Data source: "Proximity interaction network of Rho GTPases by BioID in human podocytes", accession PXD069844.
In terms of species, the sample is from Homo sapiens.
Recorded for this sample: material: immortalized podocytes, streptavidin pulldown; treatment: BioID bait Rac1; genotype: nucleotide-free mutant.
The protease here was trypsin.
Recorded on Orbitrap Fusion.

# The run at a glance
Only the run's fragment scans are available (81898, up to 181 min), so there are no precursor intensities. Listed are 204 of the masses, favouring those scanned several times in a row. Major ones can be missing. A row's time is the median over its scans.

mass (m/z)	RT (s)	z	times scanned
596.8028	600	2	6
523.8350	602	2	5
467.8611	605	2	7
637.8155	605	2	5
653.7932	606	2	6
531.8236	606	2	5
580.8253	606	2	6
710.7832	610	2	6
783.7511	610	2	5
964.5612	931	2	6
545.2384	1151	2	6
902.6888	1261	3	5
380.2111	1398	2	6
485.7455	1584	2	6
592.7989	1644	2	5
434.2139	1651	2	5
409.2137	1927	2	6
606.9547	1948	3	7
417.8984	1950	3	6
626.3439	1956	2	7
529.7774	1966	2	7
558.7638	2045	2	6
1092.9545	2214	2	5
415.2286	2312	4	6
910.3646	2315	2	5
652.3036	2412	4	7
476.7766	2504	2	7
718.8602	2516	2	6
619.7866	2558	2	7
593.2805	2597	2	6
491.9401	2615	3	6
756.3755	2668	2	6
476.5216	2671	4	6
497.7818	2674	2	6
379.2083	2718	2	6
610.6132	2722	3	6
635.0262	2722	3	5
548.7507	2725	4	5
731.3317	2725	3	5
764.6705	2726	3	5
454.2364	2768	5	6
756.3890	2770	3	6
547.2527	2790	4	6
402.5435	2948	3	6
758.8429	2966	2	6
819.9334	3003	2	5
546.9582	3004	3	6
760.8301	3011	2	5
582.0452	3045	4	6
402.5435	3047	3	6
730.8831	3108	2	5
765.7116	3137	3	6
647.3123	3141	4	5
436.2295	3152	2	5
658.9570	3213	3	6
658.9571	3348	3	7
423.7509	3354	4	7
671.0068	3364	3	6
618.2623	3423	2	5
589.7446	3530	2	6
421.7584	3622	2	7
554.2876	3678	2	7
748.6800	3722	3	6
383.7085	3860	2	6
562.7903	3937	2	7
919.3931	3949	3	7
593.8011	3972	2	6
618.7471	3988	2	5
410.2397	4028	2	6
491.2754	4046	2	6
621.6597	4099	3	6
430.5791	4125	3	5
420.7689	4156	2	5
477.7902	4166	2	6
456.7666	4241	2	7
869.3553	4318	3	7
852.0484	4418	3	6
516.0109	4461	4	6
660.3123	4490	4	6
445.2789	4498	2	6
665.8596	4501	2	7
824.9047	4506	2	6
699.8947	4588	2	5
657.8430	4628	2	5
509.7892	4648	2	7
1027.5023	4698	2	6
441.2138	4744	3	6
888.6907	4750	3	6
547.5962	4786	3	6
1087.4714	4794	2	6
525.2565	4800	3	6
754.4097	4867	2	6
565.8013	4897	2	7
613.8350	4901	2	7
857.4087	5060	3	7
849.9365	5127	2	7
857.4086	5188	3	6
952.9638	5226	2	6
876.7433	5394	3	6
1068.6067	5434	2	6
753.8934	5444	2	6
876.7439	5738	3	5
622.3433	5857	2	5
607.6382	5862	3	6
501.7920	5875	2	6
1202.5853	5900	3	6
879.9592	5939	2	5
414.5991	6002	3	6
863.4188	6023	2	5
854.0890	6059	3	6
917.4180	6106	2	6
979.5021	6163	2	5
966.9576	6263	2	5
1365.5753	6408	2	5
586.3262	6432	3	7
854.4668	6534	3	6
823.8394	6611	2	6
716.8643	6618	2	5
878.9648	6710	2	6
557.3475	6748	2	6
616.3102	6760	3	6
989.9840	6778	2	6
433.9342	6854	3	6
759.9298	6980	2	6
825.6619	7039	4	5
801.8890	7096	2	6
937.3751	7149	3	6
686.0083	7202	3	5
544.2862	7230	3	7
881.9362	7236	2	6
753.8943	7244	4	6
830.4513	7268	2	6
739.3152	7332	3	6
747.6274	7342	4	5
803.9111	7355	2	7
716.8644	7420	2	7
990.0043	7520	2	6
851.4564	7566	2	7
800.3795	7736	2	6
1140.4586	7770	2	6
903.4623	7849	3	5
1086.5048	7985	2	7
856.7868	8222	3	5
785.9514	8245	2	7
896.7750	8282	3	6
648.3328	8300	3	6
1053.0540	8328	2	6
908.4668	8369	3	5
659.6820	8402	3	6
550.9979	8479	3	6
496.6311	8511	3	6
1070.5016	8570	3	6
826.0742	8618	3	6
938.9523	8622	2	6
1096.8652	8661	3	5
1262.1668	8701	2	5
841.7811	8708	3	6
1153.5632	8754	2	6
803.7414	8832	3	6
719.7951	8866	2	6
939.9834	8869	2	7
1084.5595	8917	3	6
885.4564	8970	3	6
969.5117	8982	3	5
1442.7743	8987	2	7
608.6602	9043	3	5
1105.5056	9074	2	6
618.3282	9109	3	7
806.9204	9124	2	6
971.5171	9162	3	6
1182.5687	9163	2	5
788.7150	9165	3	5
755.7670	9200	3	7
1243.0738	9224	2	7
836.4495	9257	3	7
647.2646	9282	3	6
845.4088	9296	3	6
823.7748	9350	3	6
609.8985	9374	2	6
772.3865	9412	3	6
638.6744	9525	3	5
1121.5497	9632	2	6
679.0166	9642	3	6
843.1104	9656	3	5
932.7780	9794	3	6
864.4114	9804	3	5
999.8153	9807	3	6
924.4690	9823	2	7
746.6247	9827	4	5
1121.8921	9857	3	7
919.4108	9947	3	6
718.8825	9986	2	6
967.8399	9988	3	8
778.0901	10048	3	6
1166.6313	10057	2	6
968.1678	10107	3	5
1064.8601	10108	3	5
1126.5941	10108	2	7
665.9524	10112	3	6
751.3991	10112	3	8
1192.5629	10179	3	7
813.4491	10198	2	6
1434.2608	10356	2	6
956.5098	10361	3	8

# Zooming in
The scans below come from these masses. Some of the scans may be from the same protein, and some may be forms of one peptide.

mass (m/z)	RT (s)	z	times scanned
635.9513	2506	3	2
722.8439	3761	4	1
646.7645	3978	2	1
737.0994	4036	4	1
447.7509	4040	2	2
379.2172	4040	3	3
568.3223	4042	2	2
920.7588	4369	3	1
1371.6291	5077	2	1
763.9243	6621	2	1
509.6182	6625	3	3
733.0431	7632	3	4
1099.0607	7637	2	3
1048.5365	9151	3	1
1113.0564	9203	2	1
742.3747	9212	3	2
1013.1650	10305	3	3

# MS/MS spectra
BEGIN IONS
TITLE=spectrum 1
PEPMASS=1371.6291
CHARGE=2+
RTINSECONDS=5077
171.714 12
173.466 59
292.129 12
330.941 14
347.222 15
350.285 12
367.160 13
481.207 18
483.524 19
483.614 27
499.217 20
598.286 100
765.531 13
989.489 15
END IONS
Peak assignments: y3 at 347.222, b5 at 499.217, b6 at 598.286, b4-H2O at 367.160, b5-H2O at 481.207, int YQ at 292.129
Putative IDs:
1. [Gln->pyro-Glu]-QATTNVYQVQTGSEYTDTSNHSSLK (60%)
2. none of these (40%)

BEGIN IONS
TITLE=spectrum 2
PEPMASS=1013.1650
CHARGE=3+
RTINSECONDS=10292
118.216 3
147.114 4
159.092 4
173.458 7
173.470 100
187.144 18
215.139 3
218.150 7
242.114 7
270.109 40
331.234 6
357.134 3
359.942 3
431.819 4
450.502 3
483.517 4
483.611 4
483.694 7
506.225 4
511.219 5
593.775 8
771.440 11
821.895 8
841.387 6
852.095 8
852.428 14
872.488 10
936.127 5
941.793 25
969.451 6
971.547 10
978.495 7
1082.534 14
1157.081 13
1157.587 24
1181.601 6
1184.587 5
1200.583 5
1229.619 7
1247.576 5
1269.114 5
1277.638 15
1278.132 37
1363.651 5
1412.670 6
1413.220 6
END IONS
Peak assignments: y1 at 147.114, y2 at 218.150, y3 at 331.234, y7 at 841.387, y8 at 969.451, y9 at 1082.534, y10 at 1181.601, y20^2 at 1157.081, y21^2 at 1200.583, y23^2 at 1277.638, y25^2 at 1363.651, y26^3 at 941.793, b2 at 215.139, y23-NH3^2 at 1269.114, a2 at 187.144, int PGS at 242.114, int PGD at 270.109, int PGDPGS at 511.219, y20^2+i at 1157.587, y23^2+i at 1278.132
Putative IDs:
1. TLPGDPGSPTDVQLVTQQVIQC[Carboxymethyl]AYDIAK, carrying a sodium ion in place of a proton (+21.982 Da) at an undetermined site (40%)
2. none of these (60%)

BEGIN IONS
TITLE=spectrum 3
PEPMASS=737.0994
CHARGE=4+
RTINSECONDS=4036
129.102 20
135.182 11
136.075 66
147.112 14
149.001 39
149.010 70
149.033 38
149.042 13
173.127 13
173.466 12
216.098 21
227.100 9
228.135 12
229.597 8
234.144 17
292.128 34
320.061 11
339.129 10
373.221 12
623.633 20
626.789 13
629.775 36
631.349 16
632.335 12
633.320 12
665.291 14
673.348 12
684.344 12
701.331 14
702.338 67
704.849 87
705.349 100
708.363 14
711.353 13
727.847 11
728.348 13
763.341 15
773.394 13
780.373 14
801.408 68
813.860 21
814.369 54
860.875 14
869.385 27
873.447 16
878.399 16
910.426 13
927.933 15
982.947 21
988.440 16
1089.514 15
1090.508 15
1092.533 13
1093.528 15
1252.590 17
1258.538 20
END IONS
Peak assignments: y1 at 147.112, y8 at 873.447, y10 at 1089.514, y11 at 1252.590, y11^2 at 626.789, y14^2 at 763.341, y15^2 at 813.860, b6 at 702.338, b7 at 801.408, b9 at 1092.533, y1-H2O at 129.102, y16-NH3^2 at 869.385, y18-NH3^2 at 982.947, imm(Y) at 136.075, b9+i at 1093.528
Putative IDs:
1. K[Carboxymethyl]QATTNVYQVQTGSEYTDTSNHSSLK (30%)
2. none of these (70%)

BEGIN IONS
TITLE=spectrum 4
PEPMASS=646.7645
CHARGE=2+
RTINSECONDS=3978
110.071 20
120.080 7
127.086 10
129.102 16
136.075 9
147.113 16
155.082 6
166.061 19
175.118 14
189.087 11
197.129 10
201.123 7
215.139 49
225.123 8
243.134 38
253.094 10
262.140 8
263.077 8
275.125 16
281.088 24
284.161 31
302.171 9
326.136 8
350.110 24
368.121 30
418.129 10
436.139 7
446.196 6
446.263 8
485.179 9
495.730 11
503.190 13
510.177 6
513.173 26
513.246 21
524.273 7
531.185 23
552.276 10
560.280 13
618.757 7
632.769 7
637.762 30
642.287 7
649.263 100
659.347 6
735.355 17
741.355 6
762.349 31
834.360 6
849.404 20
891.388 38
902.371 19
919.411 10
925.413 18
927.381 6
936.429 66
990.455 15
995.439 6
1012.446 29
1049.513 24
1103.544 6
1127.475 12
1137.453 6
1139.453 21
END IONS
Peak assignments: y1 at 175.118, y5 at 649.263, y6 at 762.349, y7 at 925.413, y8 at 1012.446, y9 at 1127.475, b1 at 166.061, b2 at 281.088, b3 at 368.121, b4 at 531.185, b2-H2O at 263.077, b3-H2O at 350.110, b4-H2O at 513.173, a2 at 253.094, a4 at 503.190, prec-H2O^2 at 637.762, imm(H) at 110.071, imm(Y) at 136.075
Putative IDs:
1. [Formyl]-HDSYIPC[Carboxymethyl]SER (90%)

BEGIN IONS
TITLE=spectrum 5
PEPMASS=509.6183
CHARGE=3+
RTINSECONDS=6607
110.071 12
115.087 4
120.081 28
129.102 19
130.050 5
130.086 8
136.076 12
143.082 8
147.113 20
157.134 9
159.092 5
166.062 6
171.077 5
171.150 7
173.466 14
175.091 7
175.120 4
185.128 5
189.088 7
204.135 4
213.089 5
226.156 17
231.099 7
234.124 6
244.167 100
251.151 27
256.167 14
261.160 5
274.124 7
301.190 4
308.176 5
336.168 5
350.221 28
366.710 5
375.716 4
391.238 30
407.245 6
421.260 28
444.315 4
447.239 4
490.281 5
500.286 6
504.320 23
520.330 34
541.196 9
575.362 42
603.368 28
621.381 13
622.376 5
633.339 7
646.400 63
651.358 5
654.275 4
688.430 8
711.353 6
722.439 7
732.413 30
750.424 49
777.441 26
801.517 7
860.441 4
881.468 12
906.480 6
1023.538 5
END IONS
Peak assignments: y1 at 147.113, y2 at 244.167, y3 at 391.238, y4 at 504.320, y5 at 575.362, y6 at 646.400, y7 at 777.441, y8 at 906.480, b2 at 251.151, b3 at 350.221, b4 at 421.260, b5 at 520.330, b6 at 621.381, b7 at 750.424, b7^2 at 375.716, b8 at 881.468, b10 at 1023.538, y1-H2O at 129.102, y1-NH3 at 130.086, y2-H2O at 226.156, b6-H2O at 603.368, b7-H2O at 732.413, b7-H2O^2 at 366.710, b12-H2O^2 at 633.339, int AA-CO at 115.087, int AA at 143.082, int AL-CO at 157.134, int AL at 185.128, int TE-H2O at 213.089, int TE at 231.099, int AAL at 256.167, int MAA at 274.124, int HVA at 308.176, int HVAV at 407.245, imm(H) at 110.071, imm(F) at 120.081
Putative IDs:
1. IHVAVTEMAALFPK (99%)

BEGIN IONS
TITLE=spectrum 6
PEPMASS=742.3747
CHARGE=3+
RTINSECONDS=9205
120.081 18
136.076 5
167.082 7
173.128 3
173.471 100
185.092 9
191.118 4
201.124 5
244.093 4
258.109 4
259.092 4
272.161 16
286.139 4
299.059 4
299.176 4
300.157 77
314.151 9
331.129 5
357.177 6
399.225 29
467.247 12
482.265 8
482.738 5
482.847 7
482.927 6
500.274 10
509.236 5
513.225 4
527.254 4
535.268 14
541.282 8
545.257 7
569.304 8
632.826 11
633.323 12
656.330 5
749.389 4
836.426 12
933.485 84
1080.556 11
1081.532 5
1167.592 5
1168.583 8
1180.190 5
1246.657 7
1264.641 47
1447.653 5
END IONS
Peak assignments: y4 at 535.268, y6 at 749.389, y7 at 836.426, y8 at 933.485, y8^2 at 467.247, y9 at 1080.556, y10 at 1167.592, y11 at 1264.641, y11^2 at 632.826, b3 at 300.157, b4 at 399.225, b5 at 500.274, b5-H2O at 482.265, b6-H2O at 569.304, b7-H2O at 656.330, a3 at 272.161, int PS-H2O at 167.082, int VT-CO at 173.128, int PS at 185.092, int VT at 201.124, int PST at 286.139, imm(F) at 120.081, y11^2+i at 633.323
Putative IDs:
1. [Formyl]-SALVTSSSSLPSFPSTLSWSR (80%)
2. S[Formyl]ALVTSSSSLPSFPSTLSWSR (5%)
Same sequence; the site is what is uncertain.

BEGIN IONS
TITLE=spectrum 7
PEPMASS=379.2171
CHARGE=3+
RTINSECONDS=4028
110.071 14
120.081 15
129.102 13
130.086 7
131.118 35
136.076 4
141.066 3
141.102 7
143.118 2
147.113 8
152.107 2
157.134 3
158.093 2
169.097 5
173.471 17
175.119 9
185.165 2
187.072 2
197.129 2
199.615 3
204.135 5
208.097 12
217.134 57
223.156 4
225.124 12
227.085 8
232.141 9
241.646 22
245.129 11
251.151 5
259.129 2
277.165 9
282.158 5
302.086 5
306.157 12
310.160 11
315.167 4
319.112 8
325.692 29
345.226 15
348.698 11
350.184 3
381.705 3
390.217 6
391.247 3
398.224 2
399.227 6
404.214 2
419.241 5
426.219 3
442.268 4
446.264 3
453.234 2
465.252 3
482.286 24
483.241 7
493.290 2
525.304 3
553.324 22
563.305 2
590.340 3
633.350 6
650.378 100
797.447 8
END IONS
Peak assignments: y1 at 175.119, y2 at 232.141, y3 at 345.226, y4 at 482.286, y4^2 at 241.646, y5 at 553.324, y5^2 at 277.165, y6 at 650.378, y6^2 at 325.692, y7 at 797.447, y7^2 at 399.227, y1-NH3 at 158.093, y4-NH3 at 465.252, y6-NH3 at 633.350, b2-NH3 at 225.124, int PA-CO at 141.102, int PA at 169.097, int PF-CO at 217.134, int HI-CO at 223.156, int PF at 245.129, int HI at 251.151, int PAH at 306.157, int PAHI at 419.241, imm(H) at 110.071, imm(F) at 120.081
Putative IDs:
1. LQPFPAHIGR (99%)

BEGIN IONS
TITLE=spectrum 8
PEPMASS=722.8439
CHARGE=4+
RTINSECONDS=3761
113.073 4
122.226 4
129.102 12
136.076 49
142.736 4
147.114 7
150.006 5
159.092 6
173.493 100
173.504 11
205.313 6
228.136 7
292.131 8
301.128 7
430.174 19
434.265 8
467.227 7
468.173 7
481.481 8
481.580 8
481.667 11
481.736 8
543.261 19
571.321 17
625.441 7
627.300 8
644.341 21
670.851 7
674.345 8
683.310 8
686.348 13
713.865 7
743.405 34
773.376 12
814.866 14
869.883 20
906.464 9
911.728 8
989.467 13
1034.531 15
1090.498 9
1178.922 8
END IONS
Peak assignments: y1 at 147.114, y4 at 434.265, y5 at 571.321, y6 at 686.348, y7 at 773.376, y9 at 989.467, y10 at 1090.498, b6 at 644.341, b7 at 743.405, b8 at 906.464, b9 at 1034.531, y1-H2O at 129.102, y16-NH3^2 at 869.883, b6-NH3 at 627.300, int QV at 228.136, int YQ at 292.131, imm(Y) at 136.076
Putative IDs:
1. KQATTNVYQVQTGSEYTDTSN[Deamidated]HSSLK (90%)

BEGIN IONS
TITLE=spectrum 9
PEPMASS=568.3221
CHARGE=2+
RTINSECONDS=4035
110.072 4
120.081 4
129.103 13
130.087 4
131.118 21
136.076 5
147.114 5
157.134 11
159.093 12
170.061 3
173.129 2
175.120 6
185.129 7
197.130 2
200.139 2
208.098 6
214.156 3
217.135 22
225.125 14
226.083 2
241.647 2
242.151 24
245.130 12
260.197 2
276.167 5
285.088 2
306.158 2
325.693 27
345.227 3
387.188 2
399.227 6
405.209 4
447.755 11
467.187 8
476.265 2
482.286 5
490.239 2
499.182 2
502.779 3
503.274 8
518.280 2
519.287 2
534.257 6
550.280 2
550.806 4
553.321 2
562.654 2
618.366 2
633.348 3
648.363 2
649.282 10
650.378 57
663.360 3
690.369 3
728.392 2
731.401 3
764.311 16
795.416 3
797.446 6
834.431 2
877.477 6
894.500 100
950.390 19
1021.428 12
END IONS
The same neutral mass as scan 7, at another charge and at about the same time. Shared peaks include that scan's y1, y3, y4, y5, y6, y6^2, y7 and y7^2.
Peak assignments: y1 at 175.120, y3 at 345.227, y4 at 482.286, y5 at 553.321, y6 at 650.378, y6^2 at 325.693, y7 at 797.446, y7^2 at 399.227, y8 at 894.500, y8^2 at 447.755, b2 at 242.151, y6-NH3 at 633.348, y8-NH3 at 877.477, y9-NH3^2 at 503.274, b2-NH3 at 225.125, a2 at 214.156, int PF-CO at 217.135, int PF at 245.130, int PAH at 306.158, int PAHIG at 476.265, int PFPAH at 550.280, imm(H) at 110.072, imm(F) at 120.081
Putative IDs:
1. LQPFPAHIGR (99%)
Probable co-eluting peptide: IAWDDEETR, 2+, precursor 567.76. Ions: b2 at 185.129, y2 at 276.167, y3 at 405.209, y4 at 534.257, y5 at 649.282, y6 at 764.311, y7 at 950.390, y8 at 1021.428

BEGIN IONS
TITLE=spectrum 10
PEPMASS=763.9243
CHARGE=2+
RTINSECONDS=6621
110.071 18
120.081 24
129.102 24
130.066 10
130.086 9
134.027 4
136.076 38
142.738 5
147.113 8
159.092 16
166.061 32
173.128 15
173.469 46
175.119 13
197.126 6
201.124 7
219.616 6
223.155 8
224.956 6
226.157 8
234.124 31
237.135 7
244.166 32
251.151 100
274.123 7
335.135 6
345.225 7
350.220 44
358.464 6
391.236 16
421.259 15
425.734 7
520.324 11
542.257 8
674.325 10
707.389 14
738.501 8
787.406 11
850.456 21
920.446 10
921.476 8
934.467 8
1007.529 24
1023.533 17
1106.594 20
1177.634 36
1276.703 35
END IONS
The same neutral mass as scan 5, in a different charge state and at about the same time. Shared peaks include that scan's b2, b3, b4, b5, b10, y1, y2 and y3.
Peak assignments: y1 at 147.113, y2 at 244.166, y3 at 391.236, y9 at 1007.529, y10 at 1106.594, y11 at 1177.634, y12 at 1276.703, y13^2 at 707.389, b2 at 251.151, b3 at 350.220, b4 at 421.259, b5 at 520.324, b10 at 1023.533, y1-H2O at 129.102, y1-NH3 at 130.086, y2-H2O at 226.157, a2 at 223.155, int VT-CO at 173.128, int VT at 201.124, int HV at 237.135, int MAA at 274.123, imm(H) at 110.071, imm(F) at 120.081
Putative IDs:
1. IHVAVTEMAALFPK (99%)

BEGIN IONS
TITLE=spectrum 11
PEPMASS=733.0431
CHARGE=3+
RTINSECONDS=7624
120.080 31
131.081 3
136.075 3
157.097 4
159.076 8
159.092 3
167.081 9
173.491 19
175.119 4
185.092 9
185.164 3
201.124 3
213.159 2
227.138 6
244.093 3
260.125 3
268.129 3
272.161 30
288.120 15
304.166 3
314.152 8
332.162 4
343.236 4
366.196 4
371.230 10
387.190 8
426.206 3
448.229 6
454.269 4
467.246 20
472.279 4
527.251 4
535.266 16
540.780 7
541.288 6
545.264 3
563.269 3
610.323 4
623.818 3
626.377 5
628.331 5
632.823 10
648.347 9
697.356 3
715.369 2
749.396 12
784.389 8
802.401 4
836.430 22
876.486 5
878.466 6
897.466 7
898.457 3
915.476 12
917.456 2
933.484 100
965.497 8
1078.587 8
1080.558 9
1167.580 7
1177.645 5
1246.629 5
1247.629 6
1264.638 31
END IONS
Peak assignments: y1 at 175.119, y3 at 448.229, y4 at 535.266, y5 at 648.347, y6 at 749.396, y7 at 836.430, y8^2 at 467.246, y9 at 1080.558, y9^2 at 540.780, y10 at 1167.580, y11^2 at 632.823, b2 at 159.076, b3 at 272.161, b4 at 371.230, b5 at 472.279, b10 at 933.484, b13 at 1264.638, y6-H2O^2 at 366.196, y11-NH3 at 1247.629, y11-H2O^2 at 623.818, b5-H2O at 454.269, b7-H2O at 628.331, b8-H2O at 715.369, b9-H2O at 802.401, b10-H2O at 915.476, b13-H2O at 1246.629, a2 at 131.081, a4 at 343.236, int PS-CO at 157.097, int PS-H2O at 167.081, int PS at 185.092, int LV-CO at 185.164, int VT at 201.124, int LV at 213.159, int PSF-H2O at 314.152, int PSF at 332.162, imm(F) at 120.080, imm(W) at 159.092
Putative IDs:
1. SALVTSSSSLPSFPSTLSWSR (99%)

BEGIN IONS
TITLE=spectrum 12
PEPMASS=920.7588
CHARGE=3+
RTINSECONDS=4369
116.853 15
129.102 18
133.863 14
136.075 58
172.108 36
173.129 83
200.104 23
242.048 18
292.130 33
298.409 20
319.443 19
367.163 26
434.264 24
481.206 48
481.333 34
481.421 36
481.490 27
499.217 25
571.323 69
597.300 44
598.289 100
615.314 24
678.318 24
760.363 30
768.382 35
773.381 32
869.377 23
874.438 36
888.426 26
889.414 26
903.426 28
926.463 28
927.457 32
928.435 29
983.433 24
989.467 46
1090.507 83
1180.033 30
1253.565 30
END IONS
Compared with scan 8, the neutral mass is about 128.09 Da lighter. The peaks in common include scan 8's y4, y5, y7, y9 and y10. Moved by the same mass: scan 8's b7 to 615.314 (b6 here).
Peak assignments: y4 at 434.264, y5 at 571.323, y7 at 773.381, y8 at 874.438, y9 at 989.467, y10 at 1090.507, y11 at 1253.565, y21^2 at 1180.033, b2 at 200.104, b6 at 615.314, y1-H2O at 129.102, y16-H2O^2 at 869.377, y18-NH3^2 at 983.433, b5-NH3 at 499.217, b6-H2O at 597.300, b6-NH3 at 598.289, b7-H2O at 760.363, b8-H2O at 888.426, b8-NH3 at 889.414, a2 at 172.108, int YQ at 292.130, imm(Y) at 136.075
Putative IDs:
1. QATTNVYQVQTGSEYTDTSN[Deamidated]HSSLK (90%)

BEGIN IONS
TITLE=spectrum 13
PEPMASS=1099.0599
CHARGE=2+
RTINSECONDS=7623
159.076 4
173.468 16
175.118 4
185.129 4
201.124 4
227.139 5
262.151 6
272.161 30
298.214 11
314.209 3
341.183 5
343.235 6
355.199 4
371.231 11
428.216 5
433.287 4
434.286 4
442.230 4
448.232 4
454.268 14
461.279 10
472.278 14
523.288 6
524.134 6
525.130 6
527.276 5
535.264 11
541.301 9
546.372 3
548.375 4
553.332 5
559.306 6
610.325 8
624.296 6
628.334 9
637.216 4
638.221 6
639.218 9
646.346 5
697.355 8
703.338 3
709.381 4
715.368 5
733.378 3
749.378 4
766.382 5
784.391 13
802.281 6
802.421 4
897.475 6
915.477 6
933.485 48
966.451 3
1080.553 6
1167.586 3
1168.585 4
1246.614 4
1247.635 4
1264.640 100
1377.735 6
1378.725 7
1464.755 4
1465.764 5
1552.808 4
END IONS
Same neutral mass as scan 11, at another charge and at about the same time. Recurring here: that scan's b5, b10, b13, y1, y3, y4, y9 and y10.
Peak assignments: y1 at 175.118, y2 at 262.151, y3 at 448.232, y4 at 535.264, y9 at 1080.553, y10 at 1167.586, y12 at 1377.735, y13 at 1464.755, b2 at 159.076, b3 at 272.161, b4 at 371.231, b5 at 472.278, b6 at 559.306, b7 at 646.346, b8 at 733.378, b10 at 933.485, b13 at 1264.640, b5-H2O at 454.268, b6-H2O at 541.301, b7-H2O at 628.334, b8-H2O at 715.368, b10-H2O at 915.477, a4 at 343.235, int AL at 185.129, int VT at 201.124, int LVT at 314.209, y10+i at 1168.585, y13+i at 1465.764
Putative IDs:
1. SALVTSSSSLPSFPSTLSWSR (99%)

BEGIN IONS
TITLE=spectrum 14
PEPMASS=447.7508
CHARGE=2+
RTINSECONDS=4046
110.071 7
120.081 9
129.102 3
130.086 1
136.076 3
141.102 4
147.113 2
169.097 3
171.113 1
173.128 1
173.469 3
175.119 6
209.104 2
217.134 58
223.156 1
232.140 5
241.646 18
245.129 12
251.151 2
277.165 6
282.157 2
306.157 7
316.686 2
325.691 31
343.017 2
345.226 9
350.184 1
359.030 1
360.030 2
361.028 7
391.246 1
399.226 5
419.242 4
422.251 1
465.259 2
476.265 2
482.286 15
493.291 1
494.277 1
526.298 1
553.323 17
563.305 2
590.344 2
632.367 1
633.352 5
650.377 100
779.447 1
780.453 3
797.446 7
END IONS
Relative to scan 7, this peptide measures about 241.14 Da lighter. Recurring here: that scan's y4, y4^2, y5, y5^2, y6, y6^2, y7 and y7^2.
Peak assignments: y1 at 175.119, y2 at 232.140, y3 at 345.226, y4 at 482.286, y4^2 at 241.646, y5 at 553.323, y5^2 at 277.165, y6 at 650.377, y6^2 at 325.691, y7 at 797.446, y7^2 at 399.226, b2 at 245.129, y4-NH3 at 465.259, y6-NH3 at 633.352, a2 at 217.134, int PA-CO at 141.102, int PA at 169.097, int IG at 171.113, int AH at 209.104, int HI-CO at 223.156, int HI at 251.151, int PAH at 306.157, int PAHI at 419.242, int PAHIG at 476.265, imm(H) at 110.071, imm(F) at 120.081
Putative IDs:
1. PFPAHIGR (99%)

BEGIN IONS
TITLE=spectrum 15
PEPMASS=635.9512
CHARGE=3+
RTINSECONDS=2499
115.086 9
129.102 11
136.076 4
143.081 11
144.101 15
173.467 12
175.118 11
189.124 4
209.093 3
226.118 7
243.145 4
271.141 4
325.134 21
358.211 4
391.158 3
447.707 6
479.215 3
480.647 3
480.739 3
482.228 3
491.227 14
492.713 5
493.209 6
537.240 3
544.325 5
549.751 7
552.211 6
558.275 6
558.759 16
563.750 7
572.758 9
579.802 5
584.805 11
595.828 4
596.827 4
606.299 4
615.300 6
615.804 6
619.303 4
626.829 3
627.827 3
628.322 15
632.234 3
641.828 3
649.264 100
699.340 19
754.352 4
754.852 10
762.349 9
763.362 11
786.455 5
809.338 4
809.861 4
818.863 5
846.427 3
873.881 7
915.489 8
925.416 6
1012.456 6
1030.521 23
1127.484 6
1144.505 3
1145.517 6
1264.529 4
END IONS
Compared with scan 4, the neutral mass is about 613.32 Da heavier. Shared peaks include that scan's y1, y5, y6, y7, y8 and y9. Moved by the same mass: scan 4's b4 to 1144.505 (b10 here).
Peak assignments: y1 at 175.118, y4 at 552.211, y5 at 649.264, y5^2 at 325.134, y6 at 762.349, y7 at 925.416, y8 at 1012.456, y9 at 1127.484, y10 at 1264.529, b2 at 143.081, b3 at 271.141, b8^2 at 447.707, b9^2 at 491.227, b10 at 1144.505, b10^2 at 572.758, y5-NH3 at 632.234, y14-NH3^2 at 873.881, b10-H2O^2 at 563.750, a2 at 115.086, a3 at 243.145, int DSYI at 479.215, imm(Y) at 136.076
Putative IDs:
1. AAQENKHDSYIPC[Carboxymethyl]SER (99%)

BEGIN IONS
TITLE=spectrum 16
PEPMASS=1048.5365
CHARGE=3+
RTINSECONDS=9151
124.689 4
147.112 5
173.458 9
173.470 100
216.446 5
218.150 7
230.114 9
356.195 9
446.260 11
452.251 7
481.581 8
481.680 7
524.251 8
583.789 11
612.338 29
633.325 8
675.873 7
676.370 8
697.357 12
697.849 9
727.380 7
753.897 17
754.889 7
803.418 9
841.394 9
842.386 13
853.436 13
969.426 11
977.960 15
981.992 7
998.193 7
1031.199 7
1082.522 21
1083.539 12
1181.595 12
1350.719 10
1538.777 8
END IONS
Peak assignments: y1 at 147.112, y2 at 218.150, y4 at 446.260, y8 at 969.426, y9 at 1082.522, y10 at 1181.595, y13 at 1538.777, b6 at 612.338, b9 at 853.436, b12^2 at 583.789, b13^2 at 633.325, b14^2 at 697.357, b15^2 at 753.897, b16^2 at 803.418, b19^2 at 981.992, int QQV at 356.195
Putative IDs:
1. KTLPGDPGSPTDVQLVTQQVIQC[Carboxymethyl]AYDIAK (90%)

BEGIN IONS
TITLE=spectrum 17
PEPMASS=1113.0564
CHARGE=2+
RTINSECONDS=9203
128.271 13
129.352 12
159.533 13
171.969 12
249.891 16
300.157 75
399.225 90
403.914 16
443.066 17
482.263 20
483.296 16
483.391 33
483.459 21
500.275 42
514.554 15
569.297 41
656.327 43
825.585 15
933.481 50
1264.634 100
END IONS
Peak assignments: y8 at 933.481, y11 at 1264.634, b3 at 300.157, b4 at 399.225, b5 at 500.275, b5-H2O at 482.263, b6-H2O at 569.297, b7-H2O at 656.327
Putative IDs:
1. [Formyl]-SALVTSSSSLPSFPSTLSWSR (40%)
2. none of these (60%)

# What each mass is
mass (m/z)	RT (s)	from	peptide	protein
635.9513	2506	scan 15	AAQENKHDSYIPC[Carboxymethyl]SER	GIT2
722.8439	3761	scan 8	KQATTNVYQVQTGSEYTDTSN[Deamidated]HSSLK	GIT2
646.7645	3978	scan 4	[Formyl]-HDSYIPC[Carboxymethyl]SER	GIT2
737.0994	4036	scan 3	K[Carboxymethyl]QATTNVYQVQTGSEYTDTSNHSSLK (only a guess)	GIT2, if the peptide is right
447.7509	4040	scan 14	PFPAHIGR	GIT2
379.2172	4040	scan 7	LQPFPAHIGR	GIT2
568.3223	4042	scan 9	LQPFPAHIGR	GIT2
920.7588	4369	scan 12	QATTNVYQVQTGSEYTDTSN[Deamidated]HSSLK	GIT2
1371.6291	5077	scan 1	[Gln->pyro-Glu]-QATTNVYQVQTGSEYTDTSNHSSLK (uncertain)	GIT2, if the peptide is right
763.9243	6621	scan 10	IHVAVTEMAALFPK	GIT2
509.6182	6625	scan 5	IHVAVTEMAALFPK	GIT2
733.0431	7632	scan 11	SALVTSSSSLPSFPSTLSWSR	GIT2
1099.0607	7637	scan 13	SALVTSSSSLPSFPSTLSWSR	GIT2
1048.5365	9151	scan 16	KTLPGDPGSPTDVQLVTQQVIQC[Carboxymethyl]AYDIAK	GIT2
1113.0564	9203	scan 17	[Formyl]-SALVTSSSSLPSFPSTLSWSR (only a guess)	GIT2, if the peptide is right
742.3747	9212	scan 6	[Formyl]-SALVTSSSSLPSFPSTLSWSR (site uncertain)	GIT2
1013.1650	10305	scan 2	TLPGDPGSPTDVQLVTQQVIQC[Carboxymethyl]AYDIAK and a sodium ion in place of a proton (+21.982 Da), position not fixed by the fragments (only a guess)	GIT2, if the peptide is right

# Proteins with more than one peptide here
- Scans 4, 5, 6, 7, 8, 9, 10, 11, 12, 13, 14, 15 and 16: 9 peptides of ARF GTPase-activating protein GIT2 (GIT2, Q14161). These scans cover residues 477-502, 541-571, 660-689 and 716-744 of its 759 residues. Scans 1, 2, 3 and 17 may belong here too.